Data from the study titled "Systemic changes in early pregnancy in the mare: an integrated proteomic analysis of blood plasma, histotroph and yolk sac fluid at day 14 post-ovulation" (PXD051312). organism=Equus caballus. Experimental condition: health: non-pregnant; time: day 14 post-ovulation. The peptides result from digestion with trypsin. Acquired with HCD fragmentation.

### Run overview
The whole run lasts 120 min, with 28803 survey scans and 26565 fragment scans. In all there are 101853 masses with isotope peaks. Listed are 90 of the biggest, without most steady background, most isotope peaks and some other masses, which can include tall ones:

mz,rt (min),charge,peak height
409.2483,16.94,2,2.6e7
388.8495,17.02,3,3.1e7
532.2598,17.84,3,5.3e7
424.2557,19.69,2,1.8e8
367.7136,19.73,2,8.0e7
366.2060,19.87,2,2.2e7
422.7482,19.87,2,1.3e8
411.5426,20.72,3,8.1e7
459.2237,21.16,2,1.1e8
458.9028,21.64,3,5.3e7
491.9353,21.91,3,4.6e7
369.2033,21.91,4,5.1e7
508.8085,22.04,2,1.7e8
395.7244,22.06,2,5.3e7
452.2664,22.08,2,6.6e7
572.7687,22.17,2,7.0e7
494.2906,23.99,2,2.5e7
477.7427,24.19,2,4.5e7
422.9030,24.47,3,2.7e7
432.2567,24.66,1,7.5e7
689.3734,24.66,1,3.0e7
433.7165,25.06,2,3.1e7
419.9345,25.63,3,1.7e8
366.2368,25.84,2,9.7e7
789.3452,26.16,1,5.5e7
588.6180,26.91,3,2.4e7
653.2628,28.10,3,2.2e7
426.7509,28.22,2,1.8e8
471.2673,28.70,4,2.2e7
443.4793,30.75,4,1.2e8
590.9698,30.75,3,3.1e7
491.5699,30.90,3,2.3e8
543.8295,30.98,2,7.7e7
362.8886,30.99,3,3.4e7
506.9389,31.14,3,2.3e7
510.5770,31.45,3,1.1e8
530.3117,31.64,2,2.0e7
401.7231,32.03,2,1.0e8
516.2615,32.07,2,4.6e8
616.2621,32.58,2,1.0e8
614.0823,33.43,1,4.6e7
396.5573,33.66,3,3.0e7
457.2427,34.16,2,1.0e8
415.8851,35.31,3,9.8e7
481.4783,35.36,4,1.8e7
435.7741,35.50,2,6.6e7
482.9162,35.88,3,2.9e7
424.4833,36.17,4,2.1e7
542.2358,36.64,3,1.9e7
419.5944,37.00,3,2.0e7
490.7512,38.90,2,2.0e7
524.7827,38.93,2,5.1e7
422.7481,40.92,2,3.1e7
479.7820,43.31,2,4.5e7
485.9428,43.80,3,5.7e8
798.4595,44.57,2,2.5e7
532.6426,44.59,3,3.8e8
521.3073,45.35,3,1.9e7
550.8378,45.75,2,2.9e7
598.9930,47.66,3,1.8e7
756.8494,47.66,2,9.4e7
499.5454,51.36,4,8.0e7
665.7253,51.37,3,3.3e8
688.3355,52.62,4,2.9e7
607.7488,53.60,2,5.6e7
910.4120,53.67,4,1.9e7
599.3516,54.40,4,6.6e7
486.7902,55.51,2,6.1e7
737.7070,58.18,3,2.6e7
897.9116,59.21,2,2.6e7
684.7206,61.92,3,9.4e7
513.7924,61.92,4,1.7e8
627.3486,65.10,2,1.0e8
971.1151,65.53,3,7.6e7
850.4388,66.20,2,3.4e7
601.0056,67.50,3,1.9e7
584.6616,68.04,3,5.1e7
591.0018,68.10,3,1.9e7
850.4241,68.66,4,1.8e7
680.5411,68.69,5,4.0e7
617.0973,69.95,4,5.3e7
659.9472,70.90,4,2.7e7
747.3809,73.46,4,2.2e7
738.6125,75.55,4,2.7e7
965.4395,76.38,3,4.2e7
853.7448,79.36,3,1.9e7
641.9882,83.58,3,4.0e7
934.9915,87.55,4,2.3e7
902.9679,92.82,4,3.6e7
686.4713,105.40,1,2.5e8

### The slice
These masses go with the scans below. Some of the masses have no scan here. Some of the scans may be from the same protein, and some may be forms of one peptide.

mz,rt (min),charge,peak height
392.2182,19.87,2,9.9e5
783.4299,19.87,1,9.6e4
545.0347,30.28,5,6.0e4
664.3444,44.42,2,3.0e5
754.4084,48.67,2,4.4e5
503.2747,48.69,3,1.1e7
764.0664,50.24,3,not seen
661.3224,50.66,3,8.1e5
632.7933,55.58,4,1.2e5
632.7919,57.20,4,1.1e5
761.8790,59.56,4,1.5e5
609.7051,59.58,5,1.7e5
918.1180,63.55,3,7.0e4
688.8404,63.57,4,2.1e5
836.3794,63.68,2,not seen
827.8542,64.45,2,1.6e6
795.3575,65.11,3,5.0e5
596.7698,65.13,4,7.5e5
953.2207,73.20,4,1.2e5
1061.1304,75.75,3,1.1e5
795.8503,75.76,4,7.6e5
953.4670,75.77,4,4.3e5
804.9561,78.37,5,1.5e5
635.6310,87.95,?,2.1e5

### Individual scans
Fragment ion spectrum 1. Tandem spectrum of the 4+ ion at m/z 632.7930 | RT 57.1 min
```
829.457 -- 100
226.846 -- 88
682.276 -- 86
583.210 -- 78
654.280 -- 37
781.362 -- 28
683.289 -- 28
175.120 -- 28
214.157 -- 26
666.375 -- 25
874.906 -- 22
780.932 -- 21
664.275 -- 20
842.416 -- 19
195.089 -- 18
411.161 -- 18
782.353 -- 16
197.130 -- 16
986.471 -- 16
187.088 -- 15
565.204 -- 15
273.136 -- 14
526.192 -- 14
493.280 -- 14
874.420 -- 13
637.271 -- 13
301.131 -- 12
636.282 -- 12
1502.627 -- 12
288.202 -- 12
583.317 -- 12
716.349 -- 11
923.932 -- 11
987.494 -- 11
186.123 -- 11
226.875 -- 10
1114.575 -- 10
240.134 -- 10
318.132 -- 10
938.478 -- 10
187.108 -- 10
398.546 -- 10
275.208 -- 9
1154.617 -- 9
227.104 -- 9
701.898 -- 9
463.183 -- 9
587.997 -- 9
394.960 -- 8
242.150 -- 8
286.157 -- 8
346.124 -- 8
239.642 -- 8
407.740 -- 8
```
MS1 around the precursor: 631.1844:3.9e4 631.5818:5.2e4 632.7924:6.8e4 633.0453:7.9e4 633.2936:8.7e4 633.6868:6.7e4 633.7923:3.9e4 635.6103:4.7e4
Labelled peaks:
275.208  y2 +KK
493.280  y4 +SM
842.416  y6 +WY
986.471  y8 +GS
1114.575  y9 +K
874.420  y13^2
923.932  y14^2 +V
195.089  b2 +HG
411.161  b4 +TD
526.192  b5 +D
583.210  b6 +G
682.276  b7 +V
781.362  b8 +V
565.204  b6-H2O
664.275  b7-H2O
654.280  a7
Suggested sequence: HGTDDGVVWM[Oxidation]NWKGSWYSMKK (95%)
Source protein: Fibrinogen beta chain (FGB, F6PH38)

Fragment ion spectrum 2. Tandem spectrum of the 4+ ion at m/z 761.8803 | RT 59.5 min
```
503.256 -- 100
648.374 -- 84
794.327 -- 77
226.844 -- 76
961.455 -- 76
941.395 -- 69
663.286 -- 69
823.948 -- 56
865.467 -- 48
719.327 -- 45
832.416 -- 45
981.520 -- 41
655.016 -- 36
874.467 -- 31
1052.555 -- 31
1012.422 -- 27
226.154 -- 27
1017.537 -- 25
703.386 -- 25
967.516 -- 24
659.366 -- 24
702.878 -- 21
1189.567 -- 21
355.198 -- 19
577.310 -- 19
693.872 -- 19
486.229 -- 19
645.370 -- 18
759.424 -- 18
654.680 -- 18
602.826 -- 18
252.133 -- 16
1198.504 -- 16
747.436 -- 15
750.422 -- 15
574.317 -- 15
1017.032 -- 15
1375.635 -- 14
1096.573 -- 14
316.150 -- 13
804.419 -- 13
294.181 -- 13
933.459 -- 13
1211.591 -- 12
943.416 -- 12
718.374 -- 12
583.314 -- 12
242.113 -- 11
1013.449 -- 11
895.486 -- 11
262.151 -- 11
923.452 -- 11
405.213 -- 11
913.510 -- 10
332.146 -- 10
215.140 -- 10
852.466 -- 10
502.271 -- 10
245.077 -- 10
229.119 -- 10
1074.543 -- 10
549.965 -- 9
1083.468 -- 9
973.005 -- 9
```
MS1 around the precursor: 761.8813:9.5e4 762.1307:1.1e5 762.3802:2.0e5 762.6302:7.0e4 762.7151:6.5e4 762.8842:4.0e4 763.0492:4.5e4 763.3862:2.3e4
Labelled peaks:
262.151  y2 +SR
503.256  y5 +PGS
252.133  y5^2
663.286  y6 +C[Carbamidomethyl]
332.146  y6^2
794.327  y7 +M
941.395  y8 +F
1012.422  y9 +A
1083.468  y10 +A
1198.504  y11 +D
913.510  b8
574.317  b10^2 +PH
602.826  b11^2 +G
659.366  b12^2 +I
702.878  b13^2 +S
759.424  b14^2 +L
823.948  b15^2 +E
874.467  b16^2 +T
583.314  b16^3
981.520  b18^2 +VD
654.680  b18^3
1017.032  b19^2 +A
1052.555  b20^2 +A
486.229  y5-NH3
895.486  b8-H2O
693.872  b13-H2O^2
750.422  b14-H2O^2
865.467  b16-H2O^2
973.005  b18-NH3^2
242.113  int GSP
316.150  int TVD
355.198  int LGSP
655.016  b18^3 13C
1017.537  b19^2 13C
Suggested sequence: RLEKELGSPHGISLETVDAAFMC[Carbamidomethyl]PGSSR (99%)
Source protein: Hemopexin (HPX, F6X1I8)

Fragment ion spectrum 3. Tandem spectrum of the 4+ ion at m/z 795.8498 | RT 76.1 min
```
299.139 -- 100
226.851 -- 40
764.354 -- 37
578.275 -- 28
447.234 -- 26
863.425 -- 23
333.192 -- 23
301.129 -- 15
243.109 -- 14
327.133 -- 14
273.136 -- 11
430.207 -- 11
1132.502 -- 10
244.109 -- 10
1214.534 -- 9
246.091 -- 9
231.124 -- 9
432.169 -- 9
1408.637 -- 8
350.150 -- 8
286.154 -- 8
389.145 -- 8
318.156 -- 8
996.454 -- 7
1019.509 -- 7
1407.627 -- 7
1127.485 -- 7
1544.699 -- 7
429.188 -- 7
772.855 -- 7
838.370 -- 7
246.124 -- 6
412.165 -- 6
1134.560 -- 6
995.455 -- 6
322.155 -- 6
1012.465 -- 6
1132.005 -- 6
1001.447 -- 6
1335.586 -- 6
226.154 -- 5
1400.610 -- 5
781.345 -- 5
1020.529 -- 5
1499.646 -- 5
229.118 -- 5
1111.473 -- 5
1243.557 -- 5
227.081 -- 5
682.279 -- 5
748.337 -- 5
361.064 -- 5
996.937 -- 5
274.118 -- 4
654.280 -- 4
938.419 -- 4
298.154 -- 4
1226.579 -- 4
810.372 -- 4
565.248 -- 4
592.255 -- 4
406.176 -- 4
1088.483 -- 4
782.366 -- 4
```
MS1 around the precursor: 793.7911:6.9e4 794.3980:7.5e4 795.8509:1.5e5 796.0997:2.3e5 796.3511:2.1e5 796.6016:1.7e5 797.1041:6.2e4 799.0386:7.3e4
Labelled peaks:
333.192  y2 +WK
447.234  y3 +N
578.275  y4 +M
764.354  y5 +W
863.425  y6 +V
1019.509  y8 +GV
1134.560  y9 +D
1407.627  y12 +GTD
1544.699  y13 +H
772.855  y13^2
995.455  y17^2
1088.483  y18^2 +W
1132.005  y19^2 +S
327.133  b2 +YY
430.207  y3-NH3
299.139  a2
243.109  int GGQ
244.109  int WG
246.091  int MN
246.124  int SW-CO
273.136  int NW-CO
274.118  int SW
286.154  int VW
301.129  int NW
322.155  int YW-CO
350.150  int YW
389.145  int SWD
429.188  int WGGQ
432.169  int WMN
1132.502  y19^2 13C
1408.637  y12 13C
Suggested sequence: YYWGGQYSWDMAKHGTDDGVVWMNWK (99%)
Source protein: Fibrinogen beta chain (FGB, F6PH38)

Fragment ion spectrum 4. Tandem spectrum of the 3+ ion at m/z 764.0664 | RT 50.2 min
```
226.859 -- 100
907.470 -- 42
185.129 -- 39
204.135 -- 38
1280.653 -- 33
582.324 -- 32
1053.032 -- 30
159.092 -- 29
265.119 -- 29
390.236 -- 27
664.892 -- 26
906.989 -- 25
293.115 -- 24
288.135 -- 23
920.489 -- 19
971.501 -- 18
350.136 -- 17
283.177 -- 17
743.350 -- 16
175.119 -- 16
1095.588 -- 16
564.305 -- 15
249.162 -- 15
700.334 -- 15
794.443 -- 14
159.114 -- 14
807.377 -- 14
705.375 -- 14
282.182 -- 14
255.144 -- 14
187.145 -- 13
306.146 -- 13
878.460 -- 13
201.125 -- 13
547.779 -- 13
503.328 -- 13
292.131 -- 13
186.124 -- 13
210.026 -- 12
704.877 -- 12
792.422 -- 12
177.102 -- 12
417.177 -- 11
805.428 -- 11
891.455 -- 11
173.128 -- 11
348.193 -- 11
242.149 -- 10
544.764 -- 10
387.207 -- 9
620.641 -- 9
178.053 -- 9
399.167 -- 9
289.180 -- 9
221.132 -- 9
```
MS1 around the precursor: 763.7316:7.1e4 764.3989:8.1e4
Labelled peaks:
204.135  y2 +GK
390.236  y4 +SV
794.443  y7 +YQL
1280.653  y12
704.877  y13^2 +K
906.989  y17^2
971.501  y18^2 +E
1053.032  y19^2 +Y
185.129  b2 +AL
348.193  b3 +Y
186.124  y2-H2O
288.135  int GFT-H2O
306.146  int GFT
350.136  int YEG
705.375  y13^2 13C
Suggested sequence: ALYEGFTVKGEGDKYQLSVGK with an M+1 precursor (99%)
Source protein: Fibrinogen beta chain (FGB, F6PH38)

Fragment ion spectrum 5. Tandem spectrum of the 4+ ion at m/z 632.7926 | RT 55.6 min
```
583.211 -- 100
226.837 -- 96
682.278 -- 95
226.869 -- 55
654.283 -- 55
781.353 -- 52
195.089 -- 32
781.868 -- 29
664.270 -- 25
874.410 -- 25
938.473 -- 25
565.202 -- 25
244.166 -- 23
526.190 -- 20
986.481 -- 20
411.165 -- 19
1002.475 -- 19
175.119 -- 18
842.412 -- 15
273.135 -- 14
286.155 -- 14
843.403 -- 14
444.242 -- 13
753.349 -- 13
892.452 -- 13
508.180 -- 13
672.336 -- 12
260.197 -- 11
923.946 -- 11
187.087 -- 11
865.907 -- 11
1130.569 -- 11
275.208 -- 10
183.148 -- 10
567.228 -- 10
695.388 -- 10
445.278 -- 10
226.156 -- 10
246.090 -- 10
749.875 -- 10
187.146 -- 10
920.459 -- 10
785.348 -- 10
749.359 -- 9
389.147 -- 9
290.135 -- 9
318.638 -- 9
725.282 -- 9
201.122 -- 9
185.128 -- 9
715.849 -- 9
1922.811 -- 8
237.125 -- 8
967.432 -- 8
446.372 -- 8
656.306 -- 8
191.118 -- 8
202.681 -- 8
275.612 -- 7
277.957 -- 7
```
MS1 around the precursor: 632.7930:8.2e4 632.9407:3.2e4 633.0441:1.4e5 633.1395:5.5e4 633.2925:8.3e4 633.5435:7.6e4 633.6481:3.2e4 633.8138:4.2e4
Same precursor as scan 1, but 2 min earlier. A modification may sit on another residue here, which would move the fragments between the two sites. Recurring here: scan 1's b4, b5, b6, b7, b8, y2, y13^2 and y14^2.
Labelled peaks:
275.208  y2 +KK
672.336  y5 +YSM[Oxidation]
1002.475  y8 +GSW
1130.569  y9 +K
715.849  y11^2 +NW
874.410  y13^2 +WM
923.946  y14^2 +V
195.089  b2 +HG
411.165  b4 +TD
526.190  b5 +D
583.211  b6 +G
682.278  b7 +V
781.353  b8 +V
967.432  b9 +W
445.278  y4-CH4SO
938.473  y8-CH4SO
842.412  y13-CH4SO^2
865.907  y13-NH3^2
508.180  b5-H2O
565.202  b6-H2O
664.270  b7-H2O
654.283  a7
753.349  a8
246.090  int MN
286.155  int VW
Suggested sequence: HGTDDGVVWMNWKGSWYSM[Oxidation]KK (99%)
Source protein: Fibrinogen beta chain (FGB, F6PH38)

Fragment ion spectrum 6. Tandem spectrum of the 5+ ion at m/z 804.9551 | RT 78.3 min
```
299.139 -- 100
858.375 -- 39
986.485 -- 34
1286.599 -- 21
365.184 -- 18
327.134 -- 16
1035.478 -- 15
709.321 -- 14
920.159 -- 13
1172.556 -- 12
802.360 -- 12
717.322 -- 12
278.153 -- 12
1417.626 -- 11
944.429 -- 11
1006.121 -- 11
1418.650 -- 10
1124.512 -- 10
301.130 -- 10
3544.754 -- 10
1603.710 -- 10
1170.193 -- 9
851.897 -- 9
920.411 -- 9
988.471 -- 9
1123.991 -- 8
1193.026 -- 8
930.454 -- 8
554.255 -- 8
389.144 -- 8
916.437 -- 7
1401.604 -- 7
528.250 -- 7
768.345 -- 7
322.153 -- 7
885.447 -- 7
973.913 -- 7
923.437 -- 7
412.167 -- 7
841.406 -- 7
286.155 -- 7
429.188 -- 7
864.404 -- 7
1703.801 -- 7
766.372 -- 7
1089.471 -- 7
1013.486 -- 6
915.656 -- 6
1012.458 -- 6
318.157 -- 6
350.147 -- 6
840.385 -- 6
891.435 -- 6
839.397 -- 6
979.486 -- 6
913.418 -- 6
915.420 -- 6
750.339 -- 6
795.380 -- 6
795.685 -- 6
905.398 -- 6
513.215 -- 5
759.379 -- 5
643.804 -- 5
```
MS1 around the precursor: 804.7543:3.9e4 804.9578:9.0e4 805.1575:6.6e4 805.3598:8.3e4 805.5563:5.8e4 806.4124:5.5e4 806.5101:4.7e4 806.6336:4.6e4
Labelled peaks:
278.153  y2 +MK
365.184  y3 +S
528.250  y4 +Y
858.375  y7 +GSW
986.485  y8 +K
1172.556  y9 +W
1286.599  y10 +N
643.804  y10^2
1417.626  y11 +M
709.321  y11^2
1603.710  y12 +W
802.360  y12^2
851.897  y13^2 +V
1123.991  y19^2
905.398  y23^3
327.134  b2 +YY
513.215  b3 +W
840.385  y7-H2O
299.139  a2
286.155  int VW
301.130  int NW
322.153  int YW-CO
350.147  int YW
389.144  int SWD
429.188  int WGGQ
Suggested sequence: YYWGGQYSWDMAKHGTDDGVVWMNWKGSWYSMK with an M+1 precursor (90%)
Source protein: Fibrinogen beta chain (FGB, F6PH38)

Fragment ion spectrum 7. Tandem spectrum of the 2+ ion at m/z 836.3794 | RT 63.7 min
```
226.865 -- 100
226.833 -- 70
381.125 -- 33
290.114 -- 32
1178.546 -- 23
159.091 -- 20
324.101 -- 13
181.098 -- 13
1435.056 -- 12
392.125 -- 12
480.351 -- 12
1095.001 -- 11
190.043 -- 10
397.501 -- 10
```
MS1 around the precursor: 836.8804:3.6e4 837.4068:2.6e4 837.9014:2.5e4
Labelled peaks:
1178.546  y10
324.101  b2 +YC[Carbamidomethyl]
381.125  b3 +G
159.091  immonium W
Suggested sequence: YC[Carbamidomethyl]GLPGEYWLGNDK (60%); alternatively something unlisted (40%)
Source protein: Fibrinogen beta chain (FGB, F6PH38), if the peptide is right

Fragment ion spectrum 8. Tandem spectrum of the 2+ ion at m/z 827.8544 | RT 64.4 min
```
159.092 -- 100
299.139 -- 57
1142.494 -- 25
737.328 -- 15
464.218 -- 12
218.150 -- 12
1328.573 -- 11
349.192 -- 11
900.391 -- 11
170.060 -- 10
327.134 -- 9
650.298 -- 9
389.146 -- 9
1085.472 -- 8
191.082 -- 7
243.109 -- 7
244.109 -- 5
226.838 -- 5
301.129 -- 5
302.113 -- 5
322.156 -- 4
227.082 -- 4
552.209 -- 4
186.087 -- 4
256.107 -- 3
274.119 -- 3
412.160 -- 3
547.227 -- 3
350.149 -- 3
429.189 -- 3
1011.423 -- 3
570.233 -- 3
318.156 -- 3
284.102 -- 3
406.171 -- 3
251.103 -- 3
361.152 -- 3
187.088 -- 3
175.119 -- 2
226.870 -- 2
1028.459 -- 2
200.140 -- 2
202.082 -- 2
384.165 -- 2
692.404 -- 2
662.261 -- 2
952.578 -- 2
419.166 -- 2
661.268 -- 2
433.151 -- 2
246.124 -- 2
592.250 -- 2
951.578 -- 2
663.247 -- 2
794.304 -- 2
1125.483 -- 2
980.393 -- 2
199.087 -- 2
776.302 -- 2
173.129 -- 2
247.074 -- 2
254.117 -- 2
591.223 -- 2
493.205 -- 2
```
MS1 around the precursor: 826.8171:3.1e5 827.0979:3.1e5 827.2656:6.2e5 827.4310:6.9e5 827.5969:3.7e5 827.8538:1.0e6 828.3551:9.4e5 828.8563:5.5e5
Labelled peaks:
218.150  y2 +AK
349.192  y3 +M
464.218  y4 +D
650.298  y5 +W
737.328  y6 +S
900.391  y7 +Y
1028.459  y8 +Q
1085.472  y9 +G
1142.494  y10 +G
1328.573  y11 +W
327.134  b2 +YY
570.233  b4 +WG
200.140  y2-H2O
1011.423  y8-NH3
299.139  a2
186.087  int GQ
243.109  int GGQ
244.109  int WG
246.124  int SW-CO
247.074  int DM
251.103  int YS
256.107  int SW-H2O
274.119  int SW
301.129  int WGG
302.113  int WD
322.156  int YW-CO
350.149  int YW
389.146  int SWD
406.171  int GGQY
429.189  int WGGQ
433.151  int WDM
552.209  int YSWD
159.092  immonium W
Suggested sequence: YYWGGQYSWDMAK (99%)
Source protein: Fibrinogen beta chain (FGB, F6PH38)

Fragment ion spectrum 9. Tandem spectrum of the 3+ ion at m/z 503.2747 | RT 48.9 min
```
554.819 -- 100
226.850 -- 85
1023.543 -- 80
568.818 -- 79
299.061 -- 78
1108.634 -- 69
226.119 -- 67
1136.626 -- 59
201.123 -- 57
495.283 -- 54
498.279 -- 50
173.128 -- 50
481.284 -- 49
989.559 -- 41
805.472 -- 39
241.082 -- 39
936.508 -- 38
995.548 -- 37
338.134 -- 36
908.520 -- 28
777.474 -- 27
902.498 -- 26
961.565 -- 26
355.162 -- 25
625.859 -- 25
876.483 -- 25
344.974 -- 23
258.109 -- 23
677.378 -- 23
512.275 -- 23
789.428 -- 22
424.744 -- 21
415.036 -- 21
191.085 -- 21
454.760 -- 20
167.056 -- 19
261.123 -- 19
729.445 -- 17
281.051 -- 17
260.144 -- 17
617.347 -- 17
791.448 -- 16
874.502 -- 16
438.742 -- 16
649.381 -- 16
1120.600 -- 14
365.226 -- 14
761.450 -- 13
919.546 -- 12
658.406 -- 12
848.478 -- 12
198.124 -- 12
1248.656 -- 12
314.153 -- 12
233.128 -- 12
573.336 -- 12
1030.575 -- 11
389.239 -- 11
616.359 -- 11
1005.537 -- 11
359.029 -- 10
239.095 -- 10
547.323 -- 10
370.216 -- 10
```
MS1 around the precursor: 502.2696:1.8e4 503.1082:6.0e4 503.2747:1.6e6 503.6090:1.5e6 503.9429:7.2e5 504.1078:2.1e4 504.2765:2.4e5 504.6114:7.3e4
Labelled peaks:
201.123  b2 +IS
573.336  b5 +MKI
729.445  b6 +R
365.226  b6^2
989.559  b8 +PY
495.283  b8^2
1136.626  b9 +F
568.818  b9^2
617.347  b10^2 +P
258.109  y2-NH3
355.162  y3-NH3
314.153  b3-H2O
173.128  a2
961.565  a8
1108.634  a9
Suggested sequence: ISMKIRPYFPQQ (99%)
Source protein: Fibrinogen beta chain (FGB, F6PH38)

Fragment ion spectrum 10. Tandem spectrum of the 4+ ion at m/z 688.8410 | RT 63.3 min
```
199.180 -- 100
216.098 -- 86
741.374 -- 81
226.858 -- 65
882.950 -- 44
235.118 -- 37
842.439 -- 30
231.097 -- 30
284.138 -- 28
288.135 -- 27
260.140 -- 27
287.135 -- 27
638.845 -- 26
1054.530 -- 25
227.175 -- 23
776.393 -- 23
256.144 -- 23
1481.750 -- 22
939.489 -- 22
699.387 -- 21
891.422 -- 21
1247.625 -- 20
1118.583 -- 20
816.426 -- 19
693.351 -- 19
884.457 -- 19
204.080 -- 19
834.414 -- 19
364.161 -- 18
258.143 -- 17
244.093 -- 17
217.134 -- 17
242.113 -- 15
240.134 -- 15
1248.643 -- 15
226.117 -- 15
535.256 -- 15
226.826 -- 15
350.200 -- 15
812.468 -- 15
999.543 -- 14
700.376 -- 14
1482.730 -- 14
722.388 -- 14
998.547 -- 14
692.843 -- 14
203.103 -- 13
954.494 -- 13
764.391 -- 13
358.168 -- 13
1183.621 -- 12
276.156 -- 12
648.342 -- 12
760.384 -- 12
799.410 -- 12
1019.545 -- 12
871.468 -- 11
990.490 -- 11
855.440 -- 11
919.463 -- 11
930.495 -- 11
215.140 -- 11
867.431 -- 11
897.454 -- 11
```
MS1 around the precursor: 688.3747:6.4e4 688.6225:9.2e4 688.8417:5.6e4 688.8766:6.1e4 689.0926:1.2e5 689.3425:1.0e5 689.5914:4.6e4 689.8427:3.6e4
Labelled peaks:
276.156  y2 +EK
535.256  y4 +C[Carbamidomethyl]V
648.342  y5 +L
776.393  y7 +GA
891.422  y8 +D
990.490  y9 +V
1118.583  y10 +K
1247.625  y11 +E
692.843  y12^2 +H
1481.750  y13 +P
741.374  y13^2
834.414  y14^2 +W
882.950  y15^2 +P
939.489  y16^2 +L
1054.530  y18^2 +TE
216.098  b3 +SGA
287.135  b4 +A
358.168  b5 +A
258.143  y2-H2O
930.495  y16-H2O^2
244.093  int DGA
364.161  int PHE
693.351  y12^2 13C
Suggested sequence: SGAAATWTELPWPHEKVDGALC[Carbamidomethyl]VEK (99%)
Source protein: Hemopexin (HPX, F6X1I8)

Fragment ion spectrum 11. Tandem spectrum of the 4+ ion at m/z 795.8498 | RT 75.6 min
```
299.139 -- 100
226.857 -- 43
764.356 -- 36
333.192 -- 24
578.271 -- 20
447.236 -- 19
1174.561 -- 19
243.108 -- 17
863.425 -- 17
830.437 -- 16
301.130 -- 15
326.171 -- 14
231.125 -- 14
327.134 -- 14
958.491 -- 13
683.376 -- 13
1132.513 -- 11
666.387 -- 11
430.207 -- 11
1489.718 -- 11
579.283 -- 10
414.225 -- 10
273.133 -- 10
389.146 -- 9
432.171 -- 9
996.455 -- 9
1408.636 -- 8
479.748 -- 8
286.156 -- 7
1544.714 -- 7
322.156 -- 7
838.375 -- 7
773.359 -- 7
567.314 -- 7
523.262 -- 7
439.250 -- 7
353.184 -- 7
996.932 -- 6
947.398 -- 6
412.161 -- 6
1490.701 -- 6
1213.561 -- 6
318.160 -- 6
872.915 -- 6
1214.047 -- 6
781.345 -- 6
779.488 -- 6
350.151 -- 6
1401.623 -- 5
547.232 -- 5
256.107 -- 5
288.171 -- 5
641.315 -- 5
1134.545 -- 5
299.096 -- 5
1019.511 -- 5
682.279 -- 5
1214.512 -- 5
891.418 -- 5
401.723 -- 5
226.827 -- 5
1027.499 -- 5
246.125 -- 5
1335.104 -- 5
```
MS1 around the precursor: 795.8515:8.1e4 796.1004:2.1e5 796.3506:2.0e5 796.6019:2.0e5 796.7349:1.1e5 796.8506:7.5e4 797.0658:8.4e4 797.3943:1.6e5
Same precursor as scan 3. Shared peaks include scan 3's y2, y3, y4, y5, y6, y8, y9 and y13.
Labelled peaks:
333.192  y2 +WK
447.236  y3 +N
578.271  y4 +M
764.356  y5 +W
863.425  y6 +V
1019.511  y8 +GV
1134.545  y9 +D
1544.714  y13
327.134  b2 +YY
430.207  y3-NH3
299.139  a2
243.108  int GGQ
301.130  int WGG
389.146  int SWD
432.171  int WMN
Suggested sequence: YYWGGQYSWDMAKHGTDDGVVWMNWK (90%)
Source protein: Fibrinogen beta chain (FGB, F6PH38)
Looks chimeric with: AWRPTAFQSELSDPVELQVAGS, 3+, precursor 796.73. Ions: b3 414.225, b7 830.437, b8 958.491, b10 1174.561, b13 1489.718

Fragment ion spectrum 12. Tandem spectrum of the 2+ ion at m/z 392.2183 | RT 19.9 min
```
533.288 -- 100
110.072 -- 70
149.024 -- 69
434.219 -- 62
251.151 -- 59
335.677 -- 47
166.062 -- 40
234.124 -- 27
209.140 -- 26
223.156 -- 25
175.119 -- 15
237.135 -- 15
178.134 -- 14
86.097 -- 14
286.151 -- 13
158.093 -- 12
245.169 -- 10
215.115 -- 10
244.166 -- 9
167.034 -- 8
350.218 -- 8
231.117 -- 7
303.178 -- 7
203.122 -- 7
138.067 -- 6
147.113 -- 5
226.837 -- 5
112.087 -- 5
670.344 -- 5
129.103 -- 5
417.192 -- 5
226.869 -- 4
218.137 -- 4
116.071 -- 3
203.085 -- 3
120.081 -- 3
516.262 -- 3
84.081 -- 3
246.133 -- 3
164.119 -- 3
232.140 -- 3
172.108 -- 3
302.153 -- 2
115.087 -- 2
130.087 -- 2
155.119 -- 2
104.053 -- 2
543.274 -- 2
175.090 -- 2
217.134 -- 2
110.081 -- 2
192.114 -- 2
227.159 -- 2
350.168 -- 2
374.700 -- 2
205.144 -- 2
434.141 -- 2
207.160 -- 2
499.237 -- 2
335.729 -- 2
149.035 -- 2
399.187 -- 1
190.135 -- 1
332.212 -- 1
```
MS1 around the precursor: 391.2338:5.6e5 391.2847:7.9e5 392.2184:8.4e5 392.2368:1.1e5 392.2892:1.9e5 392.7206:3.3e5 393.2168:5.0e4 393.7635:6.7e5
Labelled peaks:
175.119  y1 +R
232.140  y2 +G
303.178  y3 +A
434.219  y4 +M
533.288  y5 +V
670.344  y6 +H
335.677  y6^2
251.151  b2 +LH
350.218  b3 +V
158.093  y1-NH3
215.115  y2-NH3
286.151  y3-NH3
417.192  y4-NH3
516.262  y5-NH3
332.212  b3-H2O
223.156  a2
175.090  int MA-CO
203.085  int MA
203.122  int VM-CO
209.140  int HV-CO
231.117  int VM
237.135  int HV
302.153  int VMA
86.097  immonium L/I
104.053  immonium M
110.072  immonium H
112.087  immonium R-NH3
Suggested sequence: LHVMAGR (99%)
Source protein: Hemopexin (HPX, F6X1I8)

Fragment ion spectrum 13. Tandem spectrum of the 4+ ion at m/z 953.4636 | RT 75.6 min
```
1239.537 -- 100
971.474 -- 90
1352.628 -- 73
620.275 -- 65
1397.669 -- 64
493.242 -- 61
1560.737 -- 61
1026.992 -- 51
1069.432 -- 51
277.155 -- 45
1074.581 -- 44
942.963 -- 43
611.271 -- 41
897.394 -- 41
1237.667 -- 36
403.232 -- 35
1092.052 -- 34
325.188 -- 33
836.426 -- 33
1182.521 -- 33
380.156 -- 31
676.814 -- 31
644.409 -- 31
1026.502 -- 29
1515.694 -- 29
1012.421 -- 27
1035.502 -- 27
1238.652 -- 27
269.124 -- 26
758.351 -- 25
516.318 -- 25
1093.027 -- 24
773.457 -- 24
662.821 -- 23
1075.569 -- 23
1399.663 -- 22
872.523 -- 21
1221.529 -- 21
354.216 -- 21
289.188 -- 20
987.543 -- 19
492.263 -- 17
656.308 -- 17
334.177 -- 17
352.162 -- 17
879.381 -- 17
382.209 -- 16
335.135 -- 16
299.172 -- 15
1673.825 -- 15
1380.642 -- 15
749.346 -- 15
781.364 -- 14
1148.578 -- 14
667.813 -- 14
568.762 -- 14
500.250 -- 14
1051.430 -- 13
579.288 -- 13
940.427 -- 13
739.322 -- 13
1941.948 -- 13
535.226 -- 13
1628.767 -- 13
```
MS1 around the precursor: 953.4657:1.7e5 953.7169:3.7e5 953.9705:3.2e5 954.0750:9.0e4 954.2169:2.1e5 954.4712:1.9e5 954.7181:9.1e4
Labelled peaks:
289.188  y3 +AAK
403.232  y4 +N
516.318  y5 +L
644.409  y6 +K
773.457  y7 +E
872.523  y8 +V
987.543  y9 +D
1074.581  y10 +S
1397.669  y12 +C[Carbamidomethyl]Y
1560.737  y13 +Y
1673.825  y14 +L
942.963  y16^2 +PN
1941.948  y17 +G
971.474  y17^2
1035.502  y18^2 +Q
1092.052  y19^2 +I
1148.578  y20^2 +L
492.263  b5
579.288  b6 +S
739.322  b7 +C[Carbamidomethyl]
897.394  b9 +SA
1012.421  b10 +N[Deamidated]
1069.432  b11 +G
535.226  b11^2
1182.521  b12 +L
1239.537  b13 +G
620.275  b13^2
1352.628  b14 +L
676.814  b14^2
1515.694  b15 +Y
758.351  b15^2
1628.767  b16 +L
1380.642  y12-NH3
1026.502  y18-H2O^2
1026.992  y18-NH3^2
879.381  b9-H2O
1051.430  b11-H2O
1221.529  b13-H2O
611.271  b13-H2O^2
667.813  b14-H2O^2
749.346  b15-H2O^2
269.124  int GPN
277.155  int LY
299.172  int IQG
325.188  int PNL
334.177  int GLY
382.209  int GPNL
Suggested sequence: SLGPHSC[Carbamidomethyl]SAN[Deamidated]GLGLYLIQGPNLYC[Carbamidomethyl]YSDVEKLNAAK (99%)
Source protein: Hemopexin (HPX, F6X1I8)

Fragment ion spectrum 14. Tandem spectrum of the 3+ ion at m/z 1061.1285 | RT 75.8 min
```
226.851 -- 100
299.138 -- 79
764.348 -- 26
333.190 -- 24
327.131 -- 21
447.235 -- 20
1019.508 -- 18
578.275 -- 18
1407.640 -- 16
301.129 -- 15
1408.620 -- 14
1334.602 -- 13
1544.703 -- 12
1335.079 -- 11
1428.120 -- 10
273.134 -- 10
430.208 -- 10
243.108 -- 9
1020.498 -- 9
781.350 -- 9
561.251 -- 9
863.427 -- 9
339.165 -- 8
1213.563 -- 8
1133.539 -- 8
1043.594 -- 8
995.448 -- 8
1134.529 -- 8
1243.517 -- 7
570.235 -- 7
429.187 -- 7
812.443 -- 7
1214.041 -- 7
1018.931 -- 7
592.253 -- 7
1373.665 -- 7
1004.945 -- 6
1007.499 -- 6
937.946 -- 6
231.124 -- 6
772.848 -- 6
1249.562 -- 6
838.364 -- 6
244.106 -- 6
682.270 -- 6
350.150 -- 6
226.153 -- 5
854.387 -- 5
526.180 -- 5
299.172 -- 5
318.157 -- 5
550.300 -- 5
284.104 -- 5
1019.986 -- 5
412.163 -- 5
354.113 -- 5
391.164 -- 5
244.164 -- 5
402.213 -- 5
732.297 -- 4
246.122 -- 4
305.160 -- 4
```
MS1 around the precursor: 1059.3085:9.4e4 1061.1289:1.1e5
Labelled peaks:
333.190  y2 +WK
447.235  y3 +N
578.275  y4 +M
764.348  y5 +W
863.427  y6 +V
1019.508  y8 +GV
1134.529  y9 +D
1249.562  y10 +D
1407.640  y12 +GT
1544.703  y13 +H
772.848  y13^2
937.946  y16^2 +MAK
995.448  y17^2 +D
1334.602  y23^2
327.131  b2 +YY
570.235  b4 +WG
430.208  y3-NH3
561.251  y4-NH3
299.138  a2
243.108  int GGQ
244.106  int WG
273.134  int NW-CO
301.129  int NW
350.150  int YW
429.187  int WGGQ
Suggested sequence: YYWGGQYSWDMAKHGTDDGVVWMNWK with an M+1 precursor (60%); alternatively YYWGGQ[Deamidated]YSWDMAKHGTDDGVVWMNWK (35%)
Source protein: Fibrinogen beta chain (FGB, F6PH38)

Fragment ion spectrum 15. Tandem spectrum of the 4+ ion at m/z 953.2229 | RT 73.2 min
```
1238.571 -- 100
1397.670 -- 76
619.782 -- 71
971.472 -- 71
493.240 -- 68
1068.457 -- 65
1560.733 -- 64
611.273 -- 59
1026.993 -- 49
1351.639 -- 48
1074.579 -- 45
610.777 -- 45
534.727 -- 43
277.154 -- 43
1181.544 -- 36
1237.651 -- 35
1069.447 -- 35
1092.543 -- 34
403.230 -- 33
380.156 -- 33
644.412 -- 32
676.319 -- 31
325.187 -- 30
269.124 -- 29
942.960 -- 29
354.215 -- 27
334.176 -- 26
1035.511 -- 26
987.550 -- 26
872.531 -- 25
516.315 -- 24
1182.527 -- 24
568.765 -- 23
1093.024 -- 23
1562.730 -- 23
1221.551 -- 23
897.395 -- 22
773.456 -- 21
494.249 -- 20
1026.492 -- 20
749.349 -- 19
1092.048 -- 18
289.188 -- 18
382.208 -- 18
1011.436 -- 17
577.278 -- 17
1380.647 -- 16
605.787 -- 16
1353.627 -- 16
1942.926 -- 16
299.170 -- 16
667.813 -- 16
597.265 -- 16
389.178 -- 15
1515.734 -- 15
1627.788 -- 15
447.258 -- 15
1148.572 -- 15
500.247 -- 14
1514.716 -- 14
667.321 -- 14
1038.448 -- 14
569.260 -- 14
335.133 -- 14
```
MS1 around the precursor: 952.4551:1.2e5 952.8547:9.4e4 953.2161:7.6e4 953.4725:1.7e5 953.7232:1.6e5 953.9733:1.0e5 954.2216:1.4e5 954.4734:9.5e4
Relative to scan 13, the neutral mass is about 0.96 Da lighter. Recurring here: that scan's y10, y12, y13, y16^2, y17^2, y18^2, y19^2 and y20^2. Moved by the same mass, divided by the ion's charge: scan 13's b10 to 1011.436, b11 to 1068.457, b12 to 1181.544, b13 to 1238.571, b13^2 to 619.782.
Labelled peaks:
289.188  y3 +AAK
403.230  y4 +N
516.315  y5 +L
644.412  y6 +K
773.456  y7 +E
872.531  y8 +V
987.550  y9 +D
1074.579  y10 +S
1237.651  y11 +Y
1397.670  y12 +C[Carbamidomethyl]
1560.733  y13 +Y
942.960  y16^2 +PNL
971.472  y17^2 +G
1035.511  y18^2 +Q
1092.048  y19^2 +I
1148.572  y20^2 +L
897.395  b9
1011.436  b10 +N
1068.457  b11 +G
534.727  b11^2
1181.544  b12 +L
1238.571  b13 +G
619.782  b13^2
1351.639  b14 +L
676.319  b14^2
1514.716  b15 +Y
1627.788  b16 +L
1380.647  y12-NH3
1026.492  y18-H2O^2
1026.993  y18-NH3^2
1221.551  b13-NH3
610.777  b13-H2O^2
611.273  b13-NH3^2
667.321  b14-H2O^2
667.813  b14-NH3^2
749.349  b15-NH3^2
269.124  int GPN
277.154  int LY
299.170  int IQG
325.187  int PNL
334.176  int GLY
382.208  int GPNL
447.258  int LGLY
1092.543  y19^2 13C
Suggested sequence: SLGPHSC[Carbamidomethyl]SANGLGLYLIQGPNLYC[Carbamidomethyl]YSDVEKLNAAK (99%)
Source protein: Hemopexin (HPX, F6X1I8)

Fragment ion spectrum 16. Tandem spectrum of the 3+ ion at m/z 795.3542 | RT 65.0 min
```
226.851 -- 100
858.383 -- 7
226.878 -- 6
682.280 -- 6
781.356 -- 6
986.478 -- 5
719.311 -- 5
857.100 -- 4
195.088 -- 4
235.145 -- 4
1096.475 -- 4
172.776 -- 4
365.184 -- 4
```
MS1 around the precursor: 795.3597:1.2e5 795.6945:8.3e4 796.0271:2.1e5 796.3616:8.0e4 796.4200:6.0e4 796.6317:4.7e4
Relative to scan 5, this peptide measures about 144.10 Da lighter. Shared peaks include that scan's b2, b7 and b8. Moved by the same mass: scan 5's y8 to 858.383 (y7 here), y9 to 986.478 (y8 here).
Labelled peaks:
365.184  y3 +SMK
858.383  y7
986.478  y8 +K
195.088  b2 +HG
682.280  b7
781.356  b8 +V
Suggested sequence: HGTDDGVVWMNWKGSWYSMK (90%)
Source protein: Fibrinogen beta chain (FGB, F6PH38)

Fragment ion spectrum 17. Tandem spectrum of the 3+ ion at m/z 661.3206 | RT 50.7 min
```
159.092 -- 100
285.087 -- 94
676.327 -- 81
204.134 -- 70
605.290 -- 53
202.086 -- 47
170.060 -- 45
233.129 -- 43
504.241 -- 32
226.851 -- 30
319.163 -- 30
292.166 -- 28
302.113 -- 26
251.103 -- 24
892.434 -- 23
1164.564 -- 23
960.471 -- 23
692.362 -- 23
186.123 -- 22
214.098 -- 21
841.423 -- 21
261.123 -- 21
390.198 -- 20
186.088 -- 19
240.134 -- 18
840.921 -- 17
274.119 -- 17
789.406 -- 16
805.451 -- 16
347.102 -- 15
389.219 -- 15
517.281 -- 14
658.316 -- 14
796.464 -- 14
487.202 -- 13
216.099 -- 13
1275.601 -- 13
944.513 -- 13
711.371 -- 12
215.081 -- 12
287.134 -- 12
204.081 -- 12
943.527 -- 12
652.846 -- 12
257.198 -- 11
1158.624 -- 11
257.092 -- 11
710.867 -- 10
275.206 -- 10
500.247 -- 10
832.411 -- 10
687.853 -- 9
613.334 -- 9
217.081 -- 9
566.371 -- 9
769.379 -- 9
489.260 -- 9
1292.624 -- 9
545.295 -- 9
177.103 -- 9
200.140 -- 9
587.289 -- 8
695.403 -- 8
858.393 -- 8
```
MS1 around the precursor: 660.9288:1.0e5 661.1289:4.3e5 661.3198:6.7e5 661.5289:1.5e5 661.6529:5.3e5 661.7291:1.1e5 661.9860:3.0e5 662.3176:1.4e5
Labelled peaks:
204.134  y2 +GK
319.163  y3 +D
390.198  y4 +A
504.241  y5 +N
605.290  y6 +T
676.327  y7 +A
789.406  y8 +I
960.471  y10 +GN
1164.564  y12 +GF
1292.624  y13 +Q
710.867  y14^2 +K
840.921  y16^2 +PY
302.113  b2 +WD
186.123  y2-H2O
658.316  y7-H2O
1275.601  y13-NH3
274.119  a2
186.088  int QG
216.099  int TN
233.129  int PY-CO
261.123  int PY
287.134  int ATN
292.166  int YK
389.219  int PYK
517.281  int PYKQ
159.092  immonium W
711.371  y14^2 13C
841.423  y16^2 13C
Suggested sequence: WDPYKQGFGNIATNADGK (99%)
Source protein: Fibrinogen beta chain (FGB, F6PH38)

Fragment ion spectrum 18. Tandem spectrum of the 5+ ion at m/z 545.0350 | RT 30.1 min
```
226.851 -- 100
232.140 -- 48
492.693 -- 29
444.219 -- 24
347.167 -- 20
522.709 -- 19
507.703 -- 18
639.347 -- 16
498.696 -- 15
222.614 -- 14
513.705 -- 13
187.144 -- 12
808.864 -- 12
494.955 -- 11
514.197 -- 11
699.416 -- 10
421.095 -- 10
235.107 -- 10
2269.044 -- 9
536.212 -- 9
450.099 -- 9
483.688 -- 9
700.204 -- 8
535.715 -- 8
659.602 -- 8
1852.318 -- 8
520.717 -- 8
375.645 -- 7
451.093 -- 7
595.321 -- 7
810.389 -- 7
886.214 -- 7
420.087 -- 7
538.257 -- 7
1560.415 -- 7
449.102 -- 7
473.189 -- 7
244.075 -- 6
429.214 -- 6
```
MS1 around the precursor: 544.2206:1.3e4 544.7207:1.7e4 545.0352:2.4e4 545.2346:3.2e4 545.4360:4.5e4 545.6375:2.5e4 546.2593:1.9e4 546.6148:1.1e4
Labelled peaks:
232.140  y2 +GR
347.167  y3 +N[Deamidated]
444.219  y4 +P
222.614  y4^2
808.864  y13^2
Suggested sequence: QC[Carbamidomethyl]SKEDGGGWWYNRC[Carbamidomethyl]HAANPN[Deamidated]GR (60%); alternatively something unlisted (40%)
Source protein: Fibrinogen beta chain (FGB, F6PH38), if the peptide is right

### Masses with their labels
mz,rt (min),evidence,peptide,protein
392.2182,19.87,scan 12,LHVMAGR,HPX
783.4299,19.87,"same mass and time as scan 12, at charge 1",LHVMAGR,HPX
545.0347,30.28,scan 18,QC[Carbamidomethyl]SKEDGGGWWYNRC[Carbamidomethyl]HAANPN[Deamidated]GR (uncertain),"FGB, if the peptide is right"
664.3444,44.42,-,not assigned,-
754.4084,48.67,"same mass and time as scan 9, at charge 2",ISMKIRPYFPQQ,FGB
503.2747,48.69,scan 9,ISMKIRPYFPQQ,FGB
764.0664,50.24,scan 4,ALYEGFTVKGEGDKYQLSVGK with an M+1 precursor,FGB
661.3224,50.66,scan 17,WDPYKQGFGNIATNADGK,FGB
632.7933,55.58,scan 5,HGTDDGVVWMNWKGSWYSM[Oxidation]KK,FGB
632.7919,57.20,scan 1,HGTDDGVVWM[Oxidation]NWKGSWYSMKK,FGB
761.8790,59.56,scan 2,RLEKELGSPHGISLETVDAAFMC[Carbamidomethyl]PGSSR,HPX
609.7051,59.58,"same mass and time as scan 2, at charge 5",RLEKELGSPHGISLETVDAAFMC[Carbamidomethyl]PGSSR,HPX
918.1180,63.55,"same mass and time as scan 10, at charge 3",SGAAATWTELPWPHEKVDGALC[Carbamidomethyl]VEK,HPX
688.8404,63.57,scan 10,SGAAATWTELPWPHEKVDGALC[Carbamidomethyl]VEK,HPX
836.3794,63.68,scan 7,YC[Carbamidomethyl]GLPGEYWLGNDK (uncertain),"FGB, if the peptide is right"
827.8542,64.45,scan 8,YYWGGQYSWDMAK,FGB
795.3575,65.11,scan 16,HGTDDGVVWMNWKGSWYSMK,FGB
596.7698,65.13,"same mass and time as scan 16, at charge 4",HGTDDGVVWMNWKGSWYSMK,FGB
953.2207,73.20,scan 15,SLGPHSC[Carbamidomethyl]SANGLGLYLIQGPNLYC[Carbamidomethyl]YSDVEKLNAAK,HPX
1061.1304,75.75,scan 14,YYWGGQYSWDMAKHGTDDGVVWMNWK with an M+1 precursor (uncertain),FGB
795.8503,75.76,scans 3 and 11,YYWGGQYSWDMAKHGTDDGVVWMNWK,FGB
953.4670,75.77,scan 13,SLGPHSC[Carbamidomethyl]SAN[Deamidated]GLGLYLIQGPNLYC[Carbamidomethyl]YSDVEKLNAAK,HPX
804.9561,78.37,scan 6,YYWGGQYSWDMAKHGTDDGVVWMNWKGSWYSMK with an M+1 precursor,FGB
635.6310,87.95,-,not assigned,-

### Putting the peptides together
- Scans 1, 3, 4, 5, 6, 8, 9, 11, 14, 16 and 17: 8 peptides of Fibrinogen beta chain (FGB, F6PH38). These scans cover residues 300-317, 358-378 and 450-495 of its 495 residues. Scans 7 and 18 may belong here too.
- Scans 2, 10, 12, 13 and 15: 4 peptides of Hemopexin (HPX, F6X1I8). These scans cover residues 344-378 and 387-446 of its 462 residues.